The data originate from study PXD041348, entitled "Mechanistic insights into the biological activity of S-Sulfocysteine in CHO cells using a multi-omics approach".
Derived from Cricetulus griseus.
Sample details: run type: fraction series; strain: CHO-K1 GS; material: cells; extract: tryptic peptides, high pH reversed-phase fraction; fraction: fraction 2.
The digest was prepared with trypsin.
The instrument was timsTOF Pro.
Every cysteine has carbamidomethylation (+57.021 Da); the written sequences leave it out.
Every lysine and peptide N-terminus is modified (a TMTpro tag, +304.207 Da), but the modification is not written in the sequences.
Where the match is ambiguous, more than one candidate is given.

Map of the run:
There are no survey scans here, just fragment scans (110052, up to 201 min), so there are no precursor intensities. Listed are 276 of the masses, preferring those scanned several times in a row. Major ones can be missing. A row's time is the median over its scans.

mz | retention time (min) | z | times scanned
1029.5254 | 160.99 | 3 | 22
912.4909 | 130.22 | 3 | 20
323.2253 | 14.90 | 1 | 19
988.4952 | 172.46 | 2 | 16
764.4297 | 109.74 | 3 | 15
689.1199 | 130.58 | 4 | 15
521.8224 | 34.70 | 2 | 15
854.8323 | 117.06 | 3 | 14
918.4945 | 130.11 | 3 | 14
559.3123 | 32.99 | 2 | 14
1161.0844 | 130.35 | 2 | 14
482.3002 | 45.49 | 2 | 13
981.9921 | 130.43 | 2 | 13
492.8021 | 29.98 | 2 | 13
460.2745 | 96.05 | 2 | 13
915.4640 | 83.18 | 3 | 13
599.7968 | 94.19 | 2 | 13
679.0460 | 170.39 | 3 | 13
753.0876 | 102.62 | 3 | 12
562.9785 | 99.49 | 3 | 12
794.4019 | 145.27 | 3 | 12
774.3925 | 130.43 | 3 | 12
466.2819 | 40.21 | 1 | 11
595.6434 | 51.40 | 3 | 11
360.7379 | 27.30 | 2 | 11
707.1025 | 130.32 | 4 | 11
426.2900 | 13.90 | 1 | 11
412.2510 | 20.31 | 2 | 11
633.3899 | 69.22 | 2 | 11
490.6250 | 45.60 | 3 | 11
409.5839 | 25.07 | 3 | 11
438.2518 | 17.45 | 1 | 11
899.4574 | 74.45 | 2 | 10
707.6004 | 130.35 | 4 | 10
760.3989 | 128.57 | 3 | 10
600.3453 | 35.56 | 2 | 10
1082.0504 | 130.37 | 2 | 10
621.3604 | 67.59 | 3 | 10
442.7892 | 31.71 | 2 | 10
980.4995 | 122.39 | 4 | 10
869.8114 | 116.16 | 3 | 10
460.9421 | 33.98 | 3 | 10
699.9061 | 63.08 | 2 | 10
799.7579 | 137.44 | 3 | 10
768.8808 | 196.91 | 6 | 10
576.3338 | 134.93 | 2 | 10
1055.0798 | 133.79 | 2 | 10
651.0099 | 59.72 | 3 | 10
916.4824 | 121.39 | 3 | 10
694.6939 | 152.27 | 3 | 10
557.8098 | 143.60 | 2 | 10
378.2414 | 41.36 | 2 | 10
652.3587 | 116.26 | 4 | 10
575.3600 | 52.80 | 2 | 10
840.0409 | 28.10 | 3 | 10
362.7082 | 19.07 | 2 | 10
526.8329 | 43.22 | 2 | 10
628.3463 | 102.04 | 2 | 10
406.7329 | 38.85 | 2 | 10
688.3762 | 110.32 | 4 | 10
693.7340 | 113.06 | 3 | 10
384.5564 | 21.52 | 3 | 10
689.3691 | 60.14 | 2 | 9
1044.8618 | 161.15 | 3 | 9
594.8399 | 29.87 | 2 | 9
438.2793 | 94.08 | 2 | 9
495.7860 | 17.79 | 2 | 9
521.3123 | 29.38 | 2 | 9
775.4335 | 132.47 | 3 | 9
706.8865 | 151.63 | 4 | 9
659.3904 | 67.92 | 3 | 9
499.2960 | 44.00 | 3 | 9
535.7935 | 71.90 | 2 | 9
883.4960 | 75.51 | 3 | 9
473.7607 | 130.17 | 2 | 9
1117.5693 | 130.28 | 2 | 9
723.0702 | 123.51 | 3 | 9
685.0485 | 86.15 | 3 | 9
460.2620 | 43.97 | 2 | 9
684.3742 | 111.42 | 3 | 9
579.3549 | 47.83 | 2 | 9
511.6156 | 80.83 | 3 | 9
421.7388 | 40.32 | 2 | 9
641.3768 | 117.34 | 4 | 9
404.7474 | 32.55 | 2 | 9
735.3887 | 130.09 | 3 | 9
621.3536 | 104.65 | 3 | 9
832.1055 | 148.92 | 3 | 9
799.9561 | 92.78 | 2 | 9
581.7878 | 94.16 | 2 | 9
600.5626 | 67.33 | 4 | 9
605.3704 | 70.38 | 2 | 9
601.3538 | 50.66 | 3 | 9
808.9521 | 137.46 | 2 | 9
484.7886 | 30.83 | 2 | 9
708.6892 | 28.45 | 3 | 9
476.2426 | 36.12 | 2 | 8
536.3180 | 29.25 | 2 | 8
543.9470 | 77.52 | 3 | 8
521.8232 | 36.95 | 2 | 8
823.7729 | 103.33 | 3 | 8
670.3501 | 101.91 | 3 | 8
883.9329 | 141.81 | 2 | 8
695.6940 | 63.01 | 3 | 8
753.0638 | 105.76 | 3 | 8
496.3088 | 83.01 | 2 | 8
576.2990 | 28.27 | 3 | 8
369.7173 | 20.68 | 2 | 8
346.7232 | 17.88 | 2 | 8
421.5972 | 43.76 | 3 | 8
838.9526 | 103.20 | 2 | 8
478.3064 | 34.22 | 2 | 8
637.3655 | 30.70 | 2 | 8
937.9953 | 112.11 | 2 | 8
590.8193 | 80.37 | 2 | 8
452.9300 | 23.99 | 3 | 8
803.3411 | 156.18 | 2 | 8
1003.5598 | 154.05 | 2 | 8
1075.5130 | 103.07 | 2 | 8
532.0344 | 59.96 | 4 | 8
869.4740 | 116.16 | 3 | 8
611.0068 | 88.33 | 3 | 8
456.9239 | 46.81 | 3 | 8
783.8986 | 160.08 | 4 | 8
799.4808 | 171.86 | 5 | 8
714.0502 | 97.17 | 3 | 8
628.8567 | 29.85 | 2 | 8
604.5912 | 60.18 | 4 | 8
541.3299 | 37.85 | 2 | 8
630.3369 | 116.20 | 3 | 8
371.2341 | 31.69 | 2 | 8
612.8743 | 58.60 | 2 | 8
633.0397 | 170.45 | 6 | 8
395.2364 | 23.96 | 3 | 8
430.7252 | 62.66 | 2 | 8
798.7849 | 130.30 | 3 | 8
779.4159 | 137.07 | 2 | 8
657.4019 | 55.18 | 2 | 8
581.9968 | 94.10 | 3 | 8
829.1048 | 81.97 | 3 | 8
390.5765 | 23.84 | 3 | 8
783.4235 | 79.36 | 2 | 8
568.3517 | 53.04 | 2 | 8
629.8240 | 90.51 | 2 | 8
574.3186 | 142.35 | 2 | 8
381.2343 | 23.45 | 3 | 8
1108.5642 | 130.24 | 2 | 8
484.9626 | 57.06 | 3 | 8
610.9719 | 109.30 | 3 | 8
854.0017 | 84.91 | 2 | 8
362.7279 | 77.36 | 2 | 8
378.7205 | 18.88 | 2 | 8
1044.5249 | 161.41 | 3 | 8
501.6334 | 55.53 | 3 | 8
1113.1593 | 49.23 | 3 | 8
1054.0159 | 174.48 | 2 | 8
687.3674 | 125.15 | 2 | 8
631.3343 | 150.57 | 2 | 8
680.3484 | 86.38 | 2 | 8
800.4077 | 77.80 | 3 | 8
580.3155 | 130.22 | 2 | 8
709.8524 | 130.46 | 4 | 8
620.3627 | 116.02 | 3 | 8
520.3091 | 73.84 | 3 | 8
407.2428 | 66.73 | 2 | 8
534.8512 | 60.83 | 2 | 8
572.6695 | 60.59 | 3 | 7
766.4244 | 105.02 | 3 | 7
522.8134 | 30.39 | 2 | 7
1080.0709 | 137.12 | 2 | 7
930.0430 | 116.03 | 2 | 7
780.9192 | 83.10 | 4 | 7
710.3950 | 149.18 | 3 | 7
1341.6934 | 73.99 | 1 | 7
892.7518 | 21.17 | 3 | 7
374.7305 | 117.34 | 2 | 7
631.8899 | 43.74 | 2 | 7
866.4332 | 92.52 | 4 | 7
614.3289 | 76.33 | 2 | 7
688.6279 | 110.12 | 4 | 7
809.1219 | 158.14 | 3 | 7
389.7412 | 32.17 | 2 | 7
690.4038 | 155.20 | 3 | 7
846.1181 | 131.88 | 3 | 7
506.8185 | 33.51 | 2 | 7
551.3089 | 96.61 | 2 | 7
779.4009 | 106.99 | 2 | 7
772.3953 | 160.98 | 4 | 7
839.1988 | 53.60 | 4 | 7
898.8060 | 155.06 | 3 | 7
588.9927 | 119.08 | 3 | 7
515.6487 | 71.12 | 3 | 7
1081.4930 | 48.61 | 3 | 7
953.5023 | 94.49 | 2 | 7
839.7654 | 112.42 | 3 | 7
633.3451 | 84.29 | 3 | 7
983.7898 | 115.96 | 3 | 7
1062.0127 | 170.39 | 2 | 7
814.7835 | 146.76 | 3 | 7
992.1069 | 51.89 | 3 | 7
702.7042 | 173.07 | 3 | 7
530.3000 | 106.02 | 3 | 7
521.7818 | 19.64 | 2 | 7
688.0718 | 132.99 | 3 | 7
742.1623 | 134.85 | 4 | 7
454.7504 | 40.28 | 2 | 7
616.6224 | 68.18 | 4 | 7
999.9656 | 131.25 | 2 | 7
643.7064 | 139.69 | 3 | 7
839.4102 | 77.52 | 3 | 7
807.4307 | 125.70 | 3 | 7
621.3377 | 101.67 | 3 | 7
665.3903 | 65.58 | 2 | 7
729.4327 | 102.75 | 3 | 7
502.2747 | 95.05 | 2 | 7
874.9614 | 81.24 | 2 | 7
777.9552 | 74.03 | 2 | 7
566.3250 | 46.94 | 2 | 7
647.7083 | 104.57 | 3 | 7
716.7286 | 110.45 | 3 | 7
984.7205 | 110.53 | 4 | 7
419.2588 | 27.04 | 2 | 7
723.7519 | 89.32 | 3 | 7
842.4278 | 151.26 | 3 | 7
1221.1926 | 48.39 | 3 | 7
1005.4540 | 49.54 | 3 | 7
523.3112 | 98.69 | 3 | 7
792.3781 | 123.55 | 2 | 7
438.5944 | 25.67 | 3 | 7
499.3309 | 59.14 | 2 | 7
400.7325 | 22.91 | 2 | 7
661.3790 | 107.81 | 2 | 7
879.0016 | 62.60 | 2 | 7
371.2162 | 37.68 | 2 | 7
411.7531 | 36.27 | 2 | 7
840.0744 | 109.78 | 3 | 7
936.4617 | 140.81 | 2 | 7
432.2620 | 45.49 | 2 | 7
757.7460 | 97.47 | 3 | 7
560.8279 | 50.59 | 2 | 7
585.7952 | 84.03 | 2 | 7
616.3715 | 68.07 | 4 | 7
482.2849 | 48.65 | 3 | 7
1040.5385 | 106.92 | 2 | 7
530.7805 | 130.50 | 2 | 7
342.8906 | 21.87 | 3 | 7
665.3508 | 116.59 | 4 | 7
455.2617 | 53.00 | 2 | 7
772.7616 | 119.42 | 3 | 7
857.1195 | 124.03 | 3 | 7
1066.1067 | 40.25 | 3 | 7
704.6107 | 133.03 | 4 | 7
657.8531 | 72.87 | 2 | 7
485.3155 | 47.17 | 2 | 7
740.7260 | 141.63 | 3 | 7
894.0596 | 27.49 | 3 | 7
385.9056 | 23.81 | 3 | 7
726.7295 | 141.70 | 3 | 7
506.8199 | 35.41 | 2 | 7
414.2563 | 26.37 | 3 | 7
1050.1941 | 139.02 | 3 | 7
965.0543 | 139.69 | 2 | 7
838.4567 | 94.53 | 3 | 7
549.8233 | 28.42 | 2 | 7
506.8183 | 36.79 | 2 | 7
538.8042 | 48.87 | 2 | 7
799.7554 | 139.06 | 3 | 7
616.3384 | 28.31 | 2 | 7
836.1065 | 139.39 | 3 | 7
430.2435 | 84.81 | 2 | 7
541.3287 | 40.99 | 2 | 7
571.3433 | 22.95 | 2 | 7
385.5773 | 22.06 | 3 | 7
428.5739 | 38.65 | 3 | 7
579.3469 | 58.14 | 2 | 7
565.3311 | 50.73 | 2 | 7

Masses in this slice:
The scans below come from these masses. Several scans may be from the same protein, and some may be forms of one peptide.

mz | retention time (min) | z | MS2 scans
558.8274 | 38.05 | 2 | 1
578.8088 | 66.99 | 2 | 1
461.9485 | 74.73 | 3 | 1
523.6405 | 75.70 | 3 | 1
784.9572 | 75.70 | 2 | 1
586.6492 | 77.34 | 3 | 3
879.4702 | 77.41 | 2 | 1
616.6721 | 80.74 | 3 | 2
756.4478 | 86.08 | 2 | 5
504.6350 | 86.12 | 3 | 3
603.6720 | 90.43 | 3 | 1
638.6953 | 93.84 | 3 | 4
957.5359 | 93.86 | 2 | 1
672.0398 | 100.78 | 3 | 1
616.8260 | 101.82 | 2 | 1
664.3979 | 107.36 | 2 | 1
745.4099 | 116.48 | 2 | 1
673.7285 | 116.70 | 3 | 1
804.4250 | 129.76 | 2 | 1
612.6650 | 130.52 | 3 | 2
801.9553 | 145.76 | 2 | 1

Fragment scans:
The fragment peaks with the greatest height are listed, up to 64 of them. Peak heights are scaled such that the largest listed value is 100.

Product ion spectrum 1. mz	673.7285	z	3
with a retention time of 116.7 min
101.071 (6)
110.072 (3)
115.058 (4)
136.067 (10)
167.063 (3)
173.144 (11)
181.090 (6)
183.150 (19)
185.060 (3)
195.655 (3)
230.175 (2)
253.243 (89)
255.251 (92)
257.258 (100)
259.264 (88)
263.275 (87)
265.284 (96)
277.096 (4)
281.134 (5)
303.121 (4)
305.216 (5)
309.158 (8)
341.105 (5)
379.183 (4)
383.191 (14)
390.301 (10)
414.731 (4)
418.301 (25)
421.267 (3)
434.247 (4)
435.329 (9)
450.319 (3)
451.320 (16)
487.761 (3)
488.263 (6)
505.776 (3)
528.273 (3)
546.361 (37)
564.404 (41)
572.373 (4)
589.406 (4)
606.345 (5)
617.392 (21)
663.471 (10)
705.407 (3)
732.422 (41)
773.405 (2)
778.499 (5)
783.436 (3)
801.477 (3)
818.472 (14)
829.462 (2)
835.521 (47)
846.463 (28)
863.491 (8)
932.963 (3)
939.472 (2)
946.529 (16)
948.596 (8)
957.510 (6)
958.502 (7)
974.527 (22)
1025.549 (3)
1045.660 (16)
Assignments:
* 451.320 = y1
* 564.404 = y2
* 663.471 = y3
* 778.499 = y4
* 835.521 = y5
* 948.596 = y6
* 1045.660 = y7
* 418.301 = b1
* 546.361 = b2
* 617.392 = b3
* 732.422 = b4
* 846.463 = b5
* 974.527 = b6
* 390.301 = a1
* 589.406 = a3
* 818.472 = a5
* 946.529 = a6
* 383.191 = int. PIGD
* 101.071 = imm Q
* 305.216 = tag ion
Candidate peptides: {"LQADNQPIGDVLK": "very high"}
From: Leucine-rich PPR motif-containing protein, mitochondrial (Lrpprc, G3GV47)

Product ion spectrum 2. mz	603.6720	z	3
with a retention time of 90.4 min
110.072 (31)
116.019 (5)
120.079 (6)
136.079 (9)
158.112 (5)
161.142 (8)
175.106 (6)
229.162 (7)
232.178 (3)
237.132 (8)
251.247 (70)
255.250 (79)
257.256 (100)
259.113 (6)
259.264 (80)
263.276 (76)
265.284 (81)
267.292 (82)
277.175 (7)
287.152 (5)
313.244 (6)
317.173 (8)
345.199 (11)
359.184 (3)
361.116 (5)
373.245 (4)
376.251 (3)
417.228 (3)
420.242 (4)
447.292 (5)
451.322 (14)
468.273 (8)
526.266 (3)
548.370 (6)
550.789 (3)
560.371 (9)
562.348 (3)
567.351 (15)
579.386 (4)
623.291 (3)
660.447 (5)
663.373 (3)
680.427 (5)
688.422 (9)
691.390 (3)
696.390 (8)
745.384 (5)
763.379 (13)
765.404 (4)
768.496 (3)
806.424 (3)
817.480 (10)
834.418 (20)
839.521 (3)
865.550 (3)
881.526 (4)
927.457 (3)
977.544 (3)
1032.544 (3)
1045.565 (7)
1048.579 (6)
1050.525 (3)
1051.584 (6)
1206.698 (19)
Assignments:
* 451.322 = y1
* 548.370 = y2
* 376.251 = b1
* 447.292 = b2
* 560.371 = b3
* 688.422 = b4
* 817.480 = b5
Candidate peptides: {"AALQENGCLPK": "high"}
From: Leucine-rich PPR motif-containing protein, mitochondrial (Lrpprc, G3GV47)

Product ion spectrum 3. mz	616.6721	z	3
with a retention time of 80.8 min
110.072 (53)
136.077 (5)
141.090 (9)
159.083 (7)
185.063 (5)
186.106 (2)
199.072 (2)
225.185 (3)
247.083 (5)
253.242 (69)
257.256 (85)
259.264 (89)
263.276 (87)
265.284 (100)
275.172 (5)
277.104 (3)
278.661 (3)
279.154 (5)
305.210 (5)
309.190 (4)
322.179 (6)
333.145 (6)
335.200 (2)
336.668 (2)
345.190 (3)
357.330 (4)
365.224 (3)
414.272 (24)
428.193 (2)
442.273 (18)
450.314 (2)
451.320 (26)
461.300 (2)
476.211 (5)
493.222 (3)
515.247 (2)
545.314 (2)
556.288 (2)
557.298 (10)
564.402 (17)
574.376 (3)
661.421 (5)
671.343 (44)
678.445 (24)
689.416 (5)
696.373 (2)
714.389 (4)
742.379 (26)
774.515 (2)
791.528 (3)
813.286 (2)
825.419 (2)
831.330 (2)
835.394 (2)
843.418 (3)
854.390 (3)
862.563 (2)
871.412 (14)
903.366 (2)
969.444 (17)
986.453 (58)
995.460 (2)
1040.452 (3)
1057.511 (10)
Assignments:
* 451.320 = y1
* 564.402 = y2
* 678.445 = y3
* 791.528 = y4
* 862.563 = y5
* 442.273 = b1
* 557.298 = b2
* 279.154 = b2²⁺
* 671.343 = b3
* 742.379 = b4
* 871.412 = b5
* 986.453 = b6
* 661.421 = y3-NH3
* 545.314 = y7-NH3²⁺
* 854.390 = b5-NH3
* 1040.452 = b7-NH3
* 414.272 = a1
* 714.389 = a4
* 110.072 = imm H
Candidate peptides: {"HDNAEDALNLK": "very high"}
From: Leucine-rich PPR motif-containing protein, mitochondrial (Lrpprc, G3GV47)

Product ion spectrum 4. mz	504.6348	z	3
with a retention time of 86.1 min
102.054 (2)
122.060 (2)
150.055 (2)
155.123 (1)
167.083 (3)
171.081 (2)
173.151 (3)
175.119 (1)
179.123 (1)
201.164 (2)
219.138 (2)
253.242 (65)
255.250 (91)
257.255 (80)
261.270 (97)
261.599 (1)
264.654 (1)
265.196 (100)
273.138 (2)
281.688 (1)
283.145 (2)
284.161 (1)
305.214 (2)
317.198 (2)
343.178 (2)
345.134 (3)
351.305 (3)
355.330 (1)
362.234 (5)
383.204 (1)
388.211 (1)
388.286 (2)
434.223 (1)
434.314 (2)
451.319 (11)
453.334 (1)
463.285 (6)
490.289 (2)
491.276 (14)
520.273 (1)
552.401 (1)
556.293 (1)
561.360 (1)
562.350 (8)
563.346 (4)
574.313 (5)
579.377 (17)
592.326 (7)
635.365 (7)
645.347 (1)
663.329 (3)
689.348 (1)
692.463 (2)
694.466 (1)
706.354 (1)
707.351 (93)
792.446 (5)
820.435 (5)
Assignments:
* 451.319 = y1
* 579.377 = y2
* 692.463 = y3
* 362.234 = b1
* 491.276 = b2
* 592.326 = b3
* 707.351 = b4
* 820.435 = b5
* 562.350 = y2-NH3
* 574.313 = b3-H2O
* 689.348 = b4-H2O
* 463.285 = a2
* 102.054 = imm E
* 305.214 = tag ion
Candidate peptides: {"GETDLIQK": "very high"}
From: Leucine-rich PPR motif-containing protein, mitochondrial (Lrpprc, G3GV47)

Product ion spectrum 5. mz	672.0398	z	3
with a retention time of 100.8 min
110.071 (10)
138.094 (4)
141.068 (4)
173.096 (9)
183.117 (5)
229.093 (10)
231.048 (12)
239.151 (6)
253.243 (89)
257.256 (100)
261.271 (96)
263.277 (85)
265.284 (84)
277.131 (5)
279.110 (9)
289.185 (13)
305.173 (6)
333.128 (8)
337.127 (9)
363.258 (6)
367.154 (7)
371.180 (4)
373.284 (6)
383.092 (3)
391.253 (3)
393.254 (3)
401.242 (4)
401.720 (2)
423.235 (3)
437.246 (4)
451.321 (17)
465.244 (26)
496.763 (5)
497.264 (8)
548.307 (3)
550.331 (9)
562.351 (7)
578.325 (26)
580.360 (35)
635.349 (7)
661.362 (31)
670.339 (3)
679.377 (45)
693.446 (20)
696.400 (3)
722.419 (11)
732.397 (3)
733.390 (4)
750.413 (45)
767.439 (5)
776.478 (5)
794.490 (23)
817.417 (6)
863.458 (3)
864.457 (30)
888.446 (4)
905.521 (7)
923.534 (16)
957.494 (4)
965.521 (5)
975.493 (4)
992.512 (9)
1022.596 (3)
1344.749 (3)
Assignments:
* 451.321 = y1
* 580.360 = y2
* 693.446 = y3
* 794.490 = y4
* 923.534 = y5
* 1022.596 = y6
* 465.244 = b1
* 578.325 = b2
* 679.377 = b3
* 750.413 = b4
* 864.457 = b5
* 992.512 = b6
* 562.351 = y2-H2O
* 776.478 = y4-H2O
* 905.521 = y5-H2O
* 661.362 = b3-H2O
* 732.397 = b4-H2O
* 975.493 = b6-NH3
* 437.246 = a1
* 550.331 = a2
* 722.419 = a4
Candidate peptides: {"CITANQVETLEK": "very high"}
From: Leucine-rich PPR motif-containing protein, mitochondrial (Lrpprc, G3GV47)

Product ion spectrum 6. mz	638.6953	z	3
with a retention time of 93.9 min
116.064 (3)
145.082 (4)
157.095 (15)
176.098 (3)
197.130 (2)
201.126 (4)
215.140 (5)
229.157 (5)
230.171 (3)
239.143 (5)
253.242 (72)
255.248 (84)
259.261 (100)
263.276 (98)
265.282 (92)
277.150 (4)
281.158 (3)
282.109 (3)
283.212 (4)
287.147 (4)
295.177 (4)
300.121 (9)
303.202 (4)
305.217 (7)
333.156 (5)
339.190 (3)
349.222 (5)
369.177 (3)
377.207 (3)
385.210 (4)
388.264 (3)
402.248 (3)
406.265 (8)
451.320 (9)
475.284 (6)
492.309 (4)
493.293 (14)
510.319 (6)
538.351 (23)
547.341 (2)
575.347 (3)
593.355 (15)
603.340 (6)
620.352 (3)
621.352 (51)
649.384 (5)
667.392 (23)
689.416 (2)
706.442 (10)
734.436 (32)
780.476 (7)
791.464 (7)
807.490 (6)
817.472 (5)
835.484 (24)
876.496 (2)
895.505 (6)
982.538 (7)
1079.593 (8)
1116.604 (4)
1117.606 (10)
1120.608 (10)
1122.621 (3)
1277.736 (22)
Assignments:
* 451.320 = y1
* 538.351 = y2
* 667.392 = y3
* 780.476 = y4
* 895.505 = y5
* 982.538 = y6
* 1079.593 = y7
* 406.265 = b1
* 493.293 = b2
* 621.352 = b3
* 734.436 = b4
* 835.484 = b5
* 649.384 = y3-H2O
* 475.284 = b2-H2O
* 603.340 = b3-H2O
* 817.472 = b5-H2O
* 593.355 = a3
* 706.442 = a4
* 807.490 = a5
* 282.109 = int. PSD-H2O
* 300.121 = int. PSD
Candidate peptides: {"TSQLTPSDLESK": "very high"}
From: Leucine-rich PPR motif-containing protein, mitochondrial (Lrpprc, G3GV47)

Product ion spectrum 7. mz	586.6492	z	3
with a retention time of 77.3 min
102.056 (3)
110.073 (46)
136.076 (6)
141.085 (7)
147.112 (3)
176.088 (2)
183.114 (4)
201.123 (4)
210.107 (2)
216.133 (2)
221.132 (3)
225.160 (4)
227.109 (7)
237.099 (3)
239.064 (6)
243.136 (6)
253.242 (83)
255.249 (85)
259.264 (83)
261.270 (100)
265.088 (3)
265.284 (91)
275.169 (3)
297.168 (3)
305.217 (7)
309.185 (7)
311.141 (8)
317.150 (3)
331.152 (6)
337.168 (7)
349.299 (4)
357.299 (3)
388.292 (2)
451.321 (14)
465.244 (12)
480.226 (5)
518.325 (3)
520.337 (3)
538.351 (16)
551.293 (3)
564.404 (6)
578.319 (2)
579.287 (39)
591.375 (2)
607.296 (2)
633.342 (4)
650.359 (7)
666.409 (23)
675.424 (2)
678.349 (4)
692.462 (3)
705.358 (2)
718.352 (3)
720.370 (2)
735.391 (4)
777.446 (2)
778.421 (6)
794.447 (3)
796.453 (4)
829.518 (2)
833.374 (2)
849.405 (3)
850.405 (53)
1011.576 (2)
Assignments:
* 451.321 = y1
* 538.351 = y2
* 666.409 = y4
* 465.244 = b1
* 579.287 = b2
* 678.349 = b3
* 850.405 = b5
* 520.337 = y2-H2O
* 591.375 = y3-H2O
* 777.446 = y5-H2O
* 778.421 = y5-NH3
* 718.352 = b4-NH3
* 833.374 = b5-NH3
* 551.293 = a2
* 650.359 = a3
* 102.056 = imm E
Candidate peptides: {"CNVGDIEGASK": "very high"}
From: Leucine-rich PPR motif-containing protein, mitochondrial (Lrpprc, G3GV47)

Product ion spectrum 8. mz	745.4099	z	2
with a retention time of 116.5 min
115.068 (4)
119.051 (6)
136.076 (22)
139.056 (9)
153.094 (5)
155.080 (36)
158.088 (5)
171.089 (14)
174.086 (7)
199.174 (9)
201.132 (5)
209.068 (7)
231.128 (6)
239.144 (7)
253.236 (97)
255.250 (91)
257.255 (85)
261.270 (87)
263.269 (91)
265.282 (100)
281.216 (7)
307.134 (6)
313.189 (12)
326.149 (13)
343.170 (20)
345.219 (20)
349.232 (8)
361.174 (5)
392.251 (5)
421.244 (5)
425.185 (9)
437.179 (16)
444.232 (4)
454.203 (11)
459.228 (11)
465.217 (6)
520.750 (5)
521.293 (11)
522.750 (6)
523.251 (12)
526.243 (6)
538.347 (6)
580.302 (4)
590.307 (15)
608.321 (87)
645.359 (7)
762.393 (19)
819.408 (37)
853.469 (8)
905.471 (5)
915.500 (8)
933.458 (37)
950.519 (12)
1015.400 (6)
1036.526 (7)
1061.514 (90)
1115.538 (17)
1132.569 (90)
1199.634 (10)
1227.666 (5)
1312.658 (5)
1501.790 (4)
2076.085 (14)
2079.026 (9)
Assignments:
* 392.251 = b1
* 521.293 = b2
* 608.321 = b3
* 762.393 = b5
* 819.408 = b6
* 933.458 = b7
* 1061.514 = b8
* 1132.569 = b9
* 590.307 = b3-H2O
* 1115.538 = b9-NH3
* 313.189 = int. QAL
* 454.203 = int. PGGNQ
Candidate peptides: {"SESPGGNQALLL": "very high"}
From: Leucine-rich PPR motif-containing protein, mitochondrial (Lrpprc, G3GV47)

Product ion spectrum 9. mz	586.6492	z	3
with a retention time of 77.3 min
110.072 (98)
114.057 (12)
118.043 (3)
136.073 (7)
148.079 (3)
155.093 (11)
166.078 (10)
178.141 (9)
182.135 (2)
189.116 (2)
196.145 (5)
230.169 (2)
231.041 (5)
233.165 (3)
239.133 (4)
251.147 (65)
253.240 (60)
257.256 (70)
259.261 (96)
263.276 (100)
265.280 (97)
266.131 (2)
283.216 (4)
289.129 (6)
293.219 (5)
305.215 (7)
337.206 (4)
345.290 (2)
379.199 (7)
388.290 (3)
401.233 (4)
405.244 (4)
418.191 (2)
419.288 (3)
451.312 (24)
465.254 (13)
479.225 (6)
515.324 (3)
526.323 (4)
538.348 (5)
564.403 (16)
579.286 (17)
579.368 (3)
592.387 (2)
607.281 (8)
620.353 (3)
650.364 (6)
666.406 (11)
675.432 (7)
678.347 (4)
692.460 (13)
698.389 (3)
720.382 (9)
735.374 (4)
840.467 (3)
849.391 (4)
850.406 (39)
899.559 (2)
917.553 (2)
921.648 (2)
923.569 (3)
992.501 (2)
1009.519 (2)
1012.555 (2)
The same precursor as scan 7 and at about the same time. Recurring here: scan 7's b1, b2, b3, b5, y1, y2 and y4.
Assignments:
* 451.312 = y1
* 538.348 = y2
* 666.406 = y4
* 465.254 = b1
* 579.286 = b2
* 678.347 = b3
* 735.374 = b4
* 850.406 = b5
* 650.364 = a3
* 305.215 = tag ion
Candidate peptides: {"CNVGDIEGASK": "high"}
From: Leucine-rich PPR motif-containing protein, mitochondrial (Lrpprc, G3GV47)

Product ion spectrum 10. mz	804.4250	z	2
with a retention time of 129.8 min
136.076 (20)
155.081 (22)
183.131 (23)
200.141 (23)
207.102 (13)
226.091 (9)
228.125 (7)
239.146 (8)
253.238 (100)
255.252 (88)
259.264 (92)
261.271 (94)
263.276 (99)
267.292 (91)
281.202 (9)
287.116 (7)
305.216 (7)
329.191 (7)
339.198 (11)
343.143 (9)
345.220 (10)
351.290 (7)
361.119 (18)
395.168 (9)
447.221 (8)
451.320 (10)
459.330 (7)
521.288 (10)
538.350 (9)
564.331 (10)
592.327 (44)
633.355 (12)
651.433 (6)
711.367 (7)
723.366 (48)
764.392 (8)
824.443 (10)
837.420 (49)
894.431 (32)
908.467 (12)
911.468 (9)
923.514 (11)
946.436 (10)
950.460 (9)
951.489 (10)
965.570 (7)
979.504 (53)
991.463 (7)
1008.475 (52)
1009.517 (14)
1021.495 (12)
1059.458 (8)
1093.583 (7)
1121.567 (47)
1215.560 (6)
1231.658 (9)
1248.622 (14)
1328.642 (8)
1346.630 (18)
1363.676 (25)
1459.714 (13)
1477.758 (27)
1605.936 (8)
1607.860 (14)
Assignments:
* 521.288 = b2
* 592.327 = b3
* 723.366 = b4
* 837.420 = b5
* 894.431 = b6
* 1008.475 = b7
* 1121.567 = b8
* 1363.676 = b10
* 991.463 = b7-NH3
* 1346.630 = b10-NH3
* 1459.714 = b11-NH3
* 564.331 = a3
* 305.216 = tag ion
Candidate peptides: {"SEAMNGNLQNIL": "very high"}
From: Leucine-rich PPR motif-containing protein, mitochondrial (Lrpprc, G3GV47)

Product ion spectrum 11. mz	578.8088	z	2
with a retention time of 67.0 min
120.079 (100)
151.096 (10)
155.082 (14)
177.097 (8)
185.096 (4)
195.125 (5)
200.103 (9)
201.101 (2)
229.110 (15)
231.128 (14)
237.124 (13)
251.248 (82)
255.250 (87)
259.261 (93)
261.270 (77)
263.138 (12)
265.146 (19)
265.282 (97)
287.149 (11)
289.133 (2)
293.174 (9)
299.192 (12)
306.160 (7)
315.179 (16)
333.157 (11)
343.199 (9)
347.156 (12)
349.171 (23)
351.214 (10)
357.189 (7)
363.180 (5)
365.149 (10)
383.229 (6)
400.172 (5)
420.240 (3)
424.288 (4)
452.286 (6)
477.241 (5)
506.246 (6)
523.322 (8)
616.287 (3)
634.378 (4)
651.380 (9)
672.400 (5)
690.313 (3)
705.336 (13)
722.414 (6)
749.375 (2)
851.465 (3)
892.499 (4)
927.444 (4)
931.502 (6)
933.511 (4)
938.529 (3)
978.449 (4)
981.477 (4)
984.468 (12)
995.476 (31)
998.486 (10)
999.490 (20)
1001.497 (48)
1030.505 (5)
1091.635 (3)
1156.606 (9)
Assignments:
* 306.160 = y2
* 506.246 = y4
* 705.336 = y6
* 452.286 = b1
* 523.322 = b2
* 651.380 = b3
* 722.414 = b4
* 851.465 = b5
* 289.133 = y2-NH3
* 616.287 = y5-H2O
* 424.288 = a1
* 120.079 = imm F
Candidate peptides: {"FAQAEMR": "very high"}
From: Leucine-rich PPR motif-containing protein, mitochondrial (Lrpprc, G3GV47)

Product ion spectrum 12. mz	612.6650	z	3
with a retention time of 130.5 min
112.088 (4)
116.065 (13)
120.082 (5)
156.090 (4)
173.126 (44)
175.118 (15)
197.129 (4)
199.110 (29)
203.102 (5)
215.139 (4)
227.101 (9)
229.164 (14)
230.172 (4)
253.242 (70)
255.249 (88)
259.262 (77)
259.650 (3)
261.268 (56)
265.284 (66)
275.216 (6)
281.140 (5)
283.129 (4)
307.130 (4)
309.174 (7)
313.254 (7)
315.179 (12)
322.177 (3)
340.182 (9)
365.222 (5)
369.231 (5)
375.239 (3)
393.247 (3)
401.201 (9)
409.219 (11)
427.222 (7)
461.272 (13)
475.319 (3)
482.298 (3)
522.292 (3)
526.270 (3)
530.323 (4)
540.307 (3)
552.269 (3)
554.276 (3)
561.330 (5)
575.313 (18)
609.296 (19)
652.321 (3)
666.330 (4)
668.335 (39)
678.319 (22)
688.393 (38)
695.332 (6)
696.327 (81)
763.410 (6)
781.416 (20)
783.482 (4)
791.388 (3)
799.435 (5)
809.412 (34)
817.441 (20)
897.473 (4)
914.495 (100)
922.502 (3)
Assignments:
* 175.118 = y1
* 575.313 = y5
* 688.393 = y6
* 817.441 = y7
* 409.219 = y7²⁺
* 914.495 = y8
* 552.269 = b2
* 609.296 = b3
* 696.327 = b4
* 809.412 = b5
* 922.502 = b6
* 799.435 = y7-H2O
* 897.473 = y8-NH3
* 678.319 = b4-H2O
* 668.335 = a4
* 781.416 = a5
* 401.201 = int. SLAE
* 112.088 = imm R-NH3
Candidate peptides: {"SCGSLLPELSLAER": "very high"}
From: Leucine-rich PPR motif-containing protein, mitochondrial (Lrpprc, G3GV47)

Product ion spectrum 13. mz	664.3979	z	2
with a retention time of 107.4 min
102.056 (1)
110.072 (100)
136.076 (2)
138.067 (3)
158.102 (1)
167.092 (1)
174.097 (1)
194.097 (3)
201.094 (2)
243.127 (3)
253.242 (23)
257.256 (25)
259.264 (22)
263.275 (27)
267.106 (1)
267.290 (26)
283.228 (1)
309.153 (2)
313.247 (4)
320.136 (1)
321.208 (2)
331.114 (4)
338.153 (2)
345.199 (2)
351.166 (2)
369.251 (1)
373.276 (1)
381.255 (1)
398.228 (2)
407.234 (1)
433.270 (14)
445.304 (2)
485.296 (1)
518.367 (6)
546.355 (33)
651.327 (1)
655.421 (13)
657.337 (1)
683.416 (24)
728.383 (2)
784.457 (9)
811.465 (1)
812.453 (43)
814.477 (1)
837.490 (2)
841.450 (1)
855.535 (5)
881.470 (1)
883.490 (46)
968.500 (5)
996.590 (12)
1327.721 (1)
Assignments:
* 445.304 = y4
* 433.270 = b1
* 546.355 = b2
* 683.416 = b3
* 812.453 = b4
* 883.490 = b5
* 996.590 = b6
* 518.367 = a2
* 655.421 = a3
* 784.457 = a4
* 267.106 = int. HE
* 102.056 = imm E
* 110.072 = imm H
Candidate peptides: {"QLHEAIVTL": "high"}
From: Leucine-rich PPR motif-containing protein, mitochondrial (Lrpprc, G3GV47)

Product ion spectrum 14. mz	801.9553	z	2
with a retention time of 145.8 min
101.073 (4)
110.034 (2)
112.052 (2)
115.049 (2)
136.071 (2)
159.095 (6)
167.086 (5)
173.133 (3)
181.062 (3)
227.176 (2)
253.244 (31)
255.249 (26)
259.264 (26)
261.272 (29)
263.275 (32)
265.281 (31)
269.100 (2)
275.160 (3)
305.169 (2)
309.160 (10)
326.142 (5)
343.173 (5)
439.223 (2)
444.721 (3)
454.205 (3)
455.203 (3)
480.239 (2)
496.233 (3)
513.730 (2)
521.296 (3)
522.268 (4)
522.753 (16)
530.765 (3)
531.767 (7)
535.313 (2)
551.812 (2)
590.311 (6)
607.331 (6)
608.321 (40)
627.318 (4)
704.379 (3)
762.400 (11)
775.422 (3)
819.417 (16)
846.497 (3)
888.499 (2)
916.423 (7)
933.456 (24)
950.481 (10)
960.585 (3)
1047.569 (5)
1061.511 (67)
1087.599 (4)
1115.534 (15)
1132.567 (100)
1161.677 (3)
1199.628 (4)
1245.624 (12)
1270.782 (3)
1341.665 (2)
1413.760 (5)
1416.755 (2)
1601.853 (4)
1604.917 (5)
Compared with scan 8, this peptide measures about 113.09 Da heavier. The peaks in common include scan 8's b2, b3, b5, b6, b7, b8 and b9.
Assignments:
* 521.296 = b2
* 608.321 = b3
* 762.400 = b5
* 819.417 = b6
* 933.456 = b7
* 1061.511 = b8
* 1132.567 = b9
* 1245.624 = b10
* 227.176 = y2-H2O
* 590.311 = b3-H2O
* 916.423 = b7-NH3
* 1115.534 = b9-NH3
* 115.049 = int. GG
* 454.205 = int. PGGNQ
Candidate peptides: {"SESPGGNQALLLL": "very high"}
From: Leucine-rich PPR motif-containing protein, mitochondrial (Lrpprc, G3GV47)

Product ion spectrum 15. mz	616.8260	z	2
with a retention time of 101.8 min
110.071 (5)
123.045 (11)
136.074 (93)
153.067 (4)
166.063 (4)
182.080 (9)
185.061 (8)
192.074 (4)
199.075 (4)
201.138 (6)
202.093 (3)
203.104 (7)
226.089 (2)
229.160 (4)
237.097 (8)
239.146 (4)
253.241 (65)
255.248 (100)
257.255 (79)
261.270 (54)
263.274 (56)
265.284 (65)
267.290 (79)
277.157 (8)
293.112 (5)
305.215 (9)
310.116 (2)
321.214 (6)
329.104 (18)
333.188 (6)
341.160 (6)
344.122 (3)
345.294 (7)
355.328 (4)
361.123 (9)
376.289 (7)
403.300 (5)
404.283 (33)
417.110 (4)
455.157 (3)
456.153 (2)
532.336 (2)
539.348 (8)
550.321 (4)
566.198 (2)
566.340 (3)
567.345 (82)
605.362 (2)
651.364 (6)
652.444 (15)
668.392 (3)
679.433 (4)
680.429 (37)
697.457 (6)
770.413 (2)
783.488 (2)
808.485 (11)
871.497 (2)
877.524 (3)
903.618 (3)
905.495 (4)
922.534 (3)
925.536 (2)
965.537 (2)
Assignments:
* 182.080 = y1
* 404.283 = b1
* 567.345 = b2
* 680.429 = b3
* 808.485 = b4
* 922.534 = b5
* 293.112 = y2-H2O
* 905.495 = b5-NH3
* 376.289 = a1
* 539.348 = a2
* 652.444 = a3
* 136.074 = imm Y
* 305.215 = tag ion
Candidate peptides: {"VYLQNEY": "very high"}
From: Leucine-rich PPR motif-containing protein, mitochondrial (Lrpprc, G3GV47)

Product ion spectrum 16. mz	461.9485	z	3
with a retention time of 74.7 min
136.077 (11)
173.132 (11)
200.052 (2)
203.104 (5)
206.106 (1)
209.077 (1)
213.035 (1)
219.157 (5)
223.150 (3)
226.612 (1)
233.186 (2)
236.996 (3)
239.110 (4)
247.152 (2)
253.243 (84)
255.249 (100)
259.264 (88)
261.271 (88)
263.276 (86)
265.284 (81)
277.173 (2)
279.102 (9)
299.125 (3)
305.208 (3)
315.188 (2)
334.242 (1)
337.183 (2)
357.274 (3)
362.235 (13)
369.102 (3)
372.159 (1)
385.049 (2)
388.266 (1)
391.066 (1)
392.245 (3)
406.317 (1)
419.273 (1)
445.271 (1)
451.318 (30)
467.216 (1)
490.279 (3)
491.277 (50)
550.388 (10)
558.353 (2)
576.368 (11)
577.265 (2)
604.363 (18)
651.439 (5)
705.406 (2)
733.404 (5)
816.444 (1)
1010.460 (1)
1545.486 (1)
Assignments:
* 451.318 = y1
* 550.388 = y2
* 651.439 = y3
* 362.235 = b1
* 491.277 = b2
* 604.363 = b3
* 733.404 = b4
* 816.444 = b5-H2O
* 334.242 = a1
* 576.368 = a3
* 705.406 = a4
Candidate peptides: {"GEIETVK": "very high"}
From: Leucine-rich PPR motif-containing protein, mitochondrial (Lrpprc, G3GV47)

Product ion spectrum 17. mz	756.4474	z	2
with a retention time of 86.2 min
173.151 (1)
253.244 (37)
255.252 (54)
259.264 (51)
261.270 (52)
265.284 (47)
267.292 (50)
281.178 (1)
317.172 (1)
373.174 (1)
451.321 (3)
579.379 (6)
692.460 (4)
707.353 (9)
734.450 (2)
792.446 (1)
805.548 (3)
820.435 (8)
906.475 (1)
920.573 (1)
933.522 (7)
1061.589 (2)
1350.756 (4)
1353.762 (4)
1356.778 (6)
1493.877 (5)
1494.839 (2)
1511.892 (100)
The same neutral mass as scan 4, in a different charge state and at about the same time. Recurring here: that scan's b4, b5, y1, y2 and y3.
Assignments:
* 451.321 = y1
* 579.379 = y2
* 692.460 = y3
* 805.548 = y4
* 920.573 = y5
* 707.353 = b4
* 820.435 = b5
* 933.522 = b6
* 1061.589 = b7
* 792.446 = a5
* 1511.892 = precursor
Candidate peptides: {"GETDLIQK": "high"}
From: Leucine-rich PPR motif-containing protein, mitochondrial (Lrpprc, G3GV47)

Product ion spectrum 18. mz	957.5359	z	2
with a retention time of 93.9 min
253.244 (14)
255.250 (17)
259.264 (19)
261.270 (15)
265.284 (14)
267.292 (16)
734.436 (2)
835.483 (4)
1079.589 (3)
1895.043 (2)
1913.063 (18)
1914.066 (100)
Same neutral mass as scan 6, at another charge and at about the same time. The peaks in common include scan 6's b4, b5 and y7.
Assignments:
* 1079.589 = y7
* 734.436 = b4
* 835.483 = b5
* 1914.066 = precursor
Candidate peptides: {"TSQLTPSDLESK": "low"}
From: Leucine-rich PPR motif-containing protein, mitochondrial (Lrpprc, G3GV47), if the peptide is right

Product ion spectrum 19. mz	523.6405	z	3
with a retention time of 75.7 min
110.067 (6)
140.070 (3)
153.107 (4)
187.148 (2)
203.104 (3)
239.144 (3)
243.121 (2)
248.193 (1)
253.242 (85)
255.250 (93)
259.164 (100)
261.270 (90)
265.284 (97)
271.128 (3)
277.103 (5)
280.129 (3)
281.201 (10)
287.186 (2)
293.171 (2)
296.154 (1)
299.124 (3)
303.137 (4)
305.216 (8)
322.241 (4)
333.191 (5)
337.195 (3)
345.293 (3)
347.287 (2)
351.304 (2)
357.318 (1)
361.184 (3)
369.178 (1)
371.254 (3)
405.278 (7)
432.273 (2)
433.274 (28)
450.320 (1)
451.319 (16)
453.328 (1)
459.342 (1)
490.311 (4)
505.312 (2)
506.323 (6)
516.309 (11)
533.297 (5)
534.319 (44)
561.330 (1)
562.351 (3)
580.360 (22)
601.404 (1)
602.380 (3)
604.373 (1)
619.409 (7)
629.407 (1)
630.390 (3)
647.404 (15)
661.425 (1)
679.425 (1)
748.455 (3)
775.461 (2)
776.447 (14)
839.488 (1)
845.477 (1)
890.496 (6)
Assignments:
* 451.319 = y1
* 580.360 = y2
* 679.425 = y3
* 433.274 = b1
* 534.319 = b2
* 647.404 = b3
* 776.447 = b4
* 890.496 = b5
* 562.351 = y2-H2O
* 661.425 = y3-H2O
* 775.461 = y4-H2O
* 516.309 = b2-H2O
* 405.278 = a1
* 506.323 = a2
* 619.409 = a3
* 748.455 = a4
* 305.216 = tag ion
Candidate peptides: {"QTLENVEK": "very high"}
From: Leucine-rich PPR motif-containing protein, mitochondrial (Lrpprc, G3GV47)

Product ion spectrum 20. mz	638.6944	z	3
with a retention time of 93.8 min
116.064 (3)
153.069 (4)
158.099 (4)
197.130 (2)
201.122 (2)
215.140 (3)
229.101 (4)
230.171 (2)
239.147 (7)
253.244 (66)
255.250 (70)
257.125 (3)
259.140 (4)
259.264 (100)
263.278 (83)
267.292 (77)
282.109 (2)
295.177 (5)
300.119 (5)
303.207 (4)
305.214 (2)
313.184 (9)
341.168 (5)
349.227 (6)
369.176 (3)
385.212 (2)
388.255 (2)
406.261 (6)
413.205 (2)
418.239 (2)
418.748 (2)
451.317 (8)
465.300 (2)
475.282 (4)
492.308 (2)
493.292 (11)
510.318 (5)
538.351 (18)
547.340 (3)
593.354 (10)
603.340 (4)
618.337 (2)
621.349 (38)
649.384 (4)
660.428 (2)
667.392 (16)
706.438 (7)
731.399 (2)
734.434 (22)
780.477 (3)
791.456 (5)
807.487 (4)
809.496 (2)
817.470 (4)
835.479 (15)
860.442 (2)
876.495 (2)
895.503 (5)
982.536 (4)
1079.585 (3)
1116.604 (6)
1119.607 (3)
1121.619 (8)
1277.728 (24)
The same precursor as scan 6 and at about the same time. Shared peaks include that scan's b5, y1, y2, y3, y4, y5, y6 and y7.
Assignments:
* 451.317 = y1
* 538.351 = y2
* 667.392 = y3
* 780.477 = y4
* 895.503 = y5
* 982.536 = y6
* 1079.585 = y7
* 406.261 = b1
* 493.292 = b2
* 621.349 = b3
* 734.434 = b4
* 835.479 = b5
* 649.384 = y3-H2O
* 475.282 = b2-H2O
* 603.340 = b3-H2O
* 817.470 = b5-H2O
* 465.300 = a2
* 593.354 = a3
* 706.438 = a4
* 807.487 = a5
* 282.109 = int. PSD-H2O
* 300.119 = int. PSD
* 413.205 = int. PSDL
* 305.214 = tag ion
Candidate peptides: {"TSQLTPSDLESK": "very high"}
From: Leucine-rich PPR motif-containing protein, mitochondrial (Lrpprc, G3GV47)

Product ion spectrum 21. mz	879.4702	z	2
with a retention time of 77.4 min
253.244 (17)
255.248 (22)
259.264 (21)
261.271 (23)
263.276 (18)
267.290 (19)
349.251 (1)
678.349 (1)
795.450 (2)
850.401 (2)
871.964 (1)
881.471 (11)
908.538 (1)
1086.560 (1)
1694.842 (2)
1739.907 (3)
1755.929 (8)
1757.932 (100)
Assignments:
* 795.450 = y5
* 908.538 = y6
* 678.349 = b3
* 850.401 = b5
* 1757.932 = precursor
Candidate peptides: {"CNVGDIEGASK": "high"}
From: Leucine-rich PPR motif-containing protein, mitochondrial (Lrpprc, G3GV47)

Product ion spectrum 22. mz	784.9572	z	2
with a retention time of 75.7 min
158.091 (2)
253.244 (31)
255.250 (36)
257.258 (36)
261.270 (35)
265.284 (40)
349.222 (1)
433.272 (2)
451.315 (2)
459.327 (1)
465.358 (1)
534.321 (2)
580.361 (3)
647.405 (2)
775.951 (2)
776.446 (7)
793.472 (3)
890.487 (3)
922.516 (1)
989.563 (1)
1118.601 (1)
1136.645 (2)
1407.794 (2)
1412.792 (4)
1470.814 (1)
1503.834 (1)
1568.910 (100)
The same neutral mass as scan 19, in a different charge state and at about the same time. Recurring here: that scan's b1, b2, b3, b4, b5, y1 and y2.
Assignments:
* 451.315 = y1
* 580.361 = y2
* 793.472 = y4
* 922.516 = y5
* 1136.645 = y7
* 433.272 = b1
* 534.321 = b2
* 647.405 = b3
* 776.446 = b4
* 890.487 = b5
* 989.563 = b6
* 1118.601 = b7
* 775.951 = precursor-H2O²⁺
* 1568.910 = precursor
Candidate peptides: {"QTLENVEK": "high"}
From: Leucine-rich PPR motif-containing protein, mitochondrial (Lrpprc, G3GV47)

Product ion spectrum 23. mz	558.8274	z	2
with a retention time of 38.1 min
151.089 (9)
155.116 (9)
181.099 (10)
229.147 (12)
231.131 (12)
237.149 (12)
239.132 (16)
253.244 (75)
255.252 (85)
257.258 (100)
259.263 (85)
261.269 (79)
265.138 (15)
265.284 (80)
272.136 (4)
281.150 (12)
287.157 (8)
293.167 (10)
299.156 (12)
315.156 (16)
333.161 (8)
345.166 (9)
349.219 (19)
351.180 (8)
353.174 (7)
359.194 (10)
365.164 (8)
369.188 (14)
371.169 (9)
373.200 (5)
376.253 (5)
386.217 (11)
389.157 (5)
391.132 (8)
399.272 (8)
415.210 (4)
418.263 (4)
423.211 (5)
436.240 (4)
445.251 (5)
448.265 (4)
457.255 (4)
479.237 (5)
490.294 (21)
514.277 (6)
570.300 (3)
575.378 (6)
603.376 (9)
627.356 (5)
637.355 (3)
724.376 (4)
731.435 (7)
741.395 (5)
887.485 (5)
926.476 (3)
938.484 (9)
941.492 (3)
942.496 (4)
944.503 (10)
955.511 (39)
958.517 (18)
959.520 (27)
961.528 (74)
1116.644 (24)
Assignments:
* 386.217 = y3
* 514.277 = y4
* 627.356 = y5
* 741.395 = y6
* 376.253 = b1
* 490.294 = b2
* 603.376 = b3
* 731.435 = b4
* 272.136 = y2-NH3
* 369.188 = y3-NH3
* 724.376 = y6-NH3
* 575.378 = a3
* 1116.644 = precursor
Candidate peptides: {"ANIQPNR": "high"}
From: Leucine-rich PPR motif-containing protein, mitochondrial (Lrpprc, G3GV47)

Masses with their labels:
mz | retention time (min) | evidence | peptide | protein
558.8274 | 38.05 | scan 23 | ANIQPNR | Lrpprc
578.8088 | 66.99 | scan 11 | FAQAEMR | Lrpprc
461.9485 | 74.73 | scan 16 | GEIETVK | Lrpprc
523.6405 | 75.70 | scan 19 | QTLENVEK | Lrpprc
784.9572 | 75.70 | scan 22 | QTLENVEK | Lrpprc
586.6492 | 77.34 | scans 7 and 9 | CNVGDIEGASK | Lrpprc
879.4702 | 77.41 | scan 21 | CNVGDIEGASK | Lrpprc
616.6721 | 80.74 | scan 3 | HDNAEDALNLK | Lrpprc
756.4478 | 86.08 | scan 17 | GETDLIQK | Lrpprc
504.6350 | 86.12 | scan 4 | GETDLIQK | Lrpprc
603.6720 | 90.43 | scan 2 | AALQENGCLPK | Lrpprc
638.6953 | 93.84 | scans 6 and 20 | TSQLTPSDLESK | Lrpprc
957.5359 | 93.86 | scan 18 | TSQLTPSDLESK (uncertain) | Lrpprc, if the peptide is right
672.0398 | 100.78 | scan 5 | CITANQVETLEK | Lrpprc
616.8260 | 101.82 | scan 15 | VYLQNEY | Lrpprc
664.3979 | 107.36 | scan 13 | QLHEAIVTL | Lrpprc
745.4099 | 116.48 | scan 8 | SESPGGNQALLL | Lrpprc
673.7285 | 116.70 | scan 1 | LQADNQPIGDVLK | Lrpprc
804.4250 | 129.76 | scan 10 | SEAMNGNLQNIL | Lrpprc
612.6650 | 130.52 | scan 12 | SCGSLLPELSLAER | Lrpprc
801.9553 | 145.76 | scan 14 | SESPGGNQALLLL | Lrpprc

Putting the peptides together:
- Scans 1, 2, 3, 4, 5, 6, 7, 8, 9, 10, 11, 12, 13, 14, 15, 16, 17, 19, 20, 21, 22 and 23: 17 peptides of Leucine-rich PPR motif-containing protein, mitochondrial (Lrpprc, G3GV47). These scans cover residues 114-126, 128-141, 170-176, 190-196, 207-217, 287-294, 492-502, 506-524, 655-666, 670-682, 723-733, 799-814, 868-875 and 929-940 of its 1392 residues. Scan 18 may belong here too.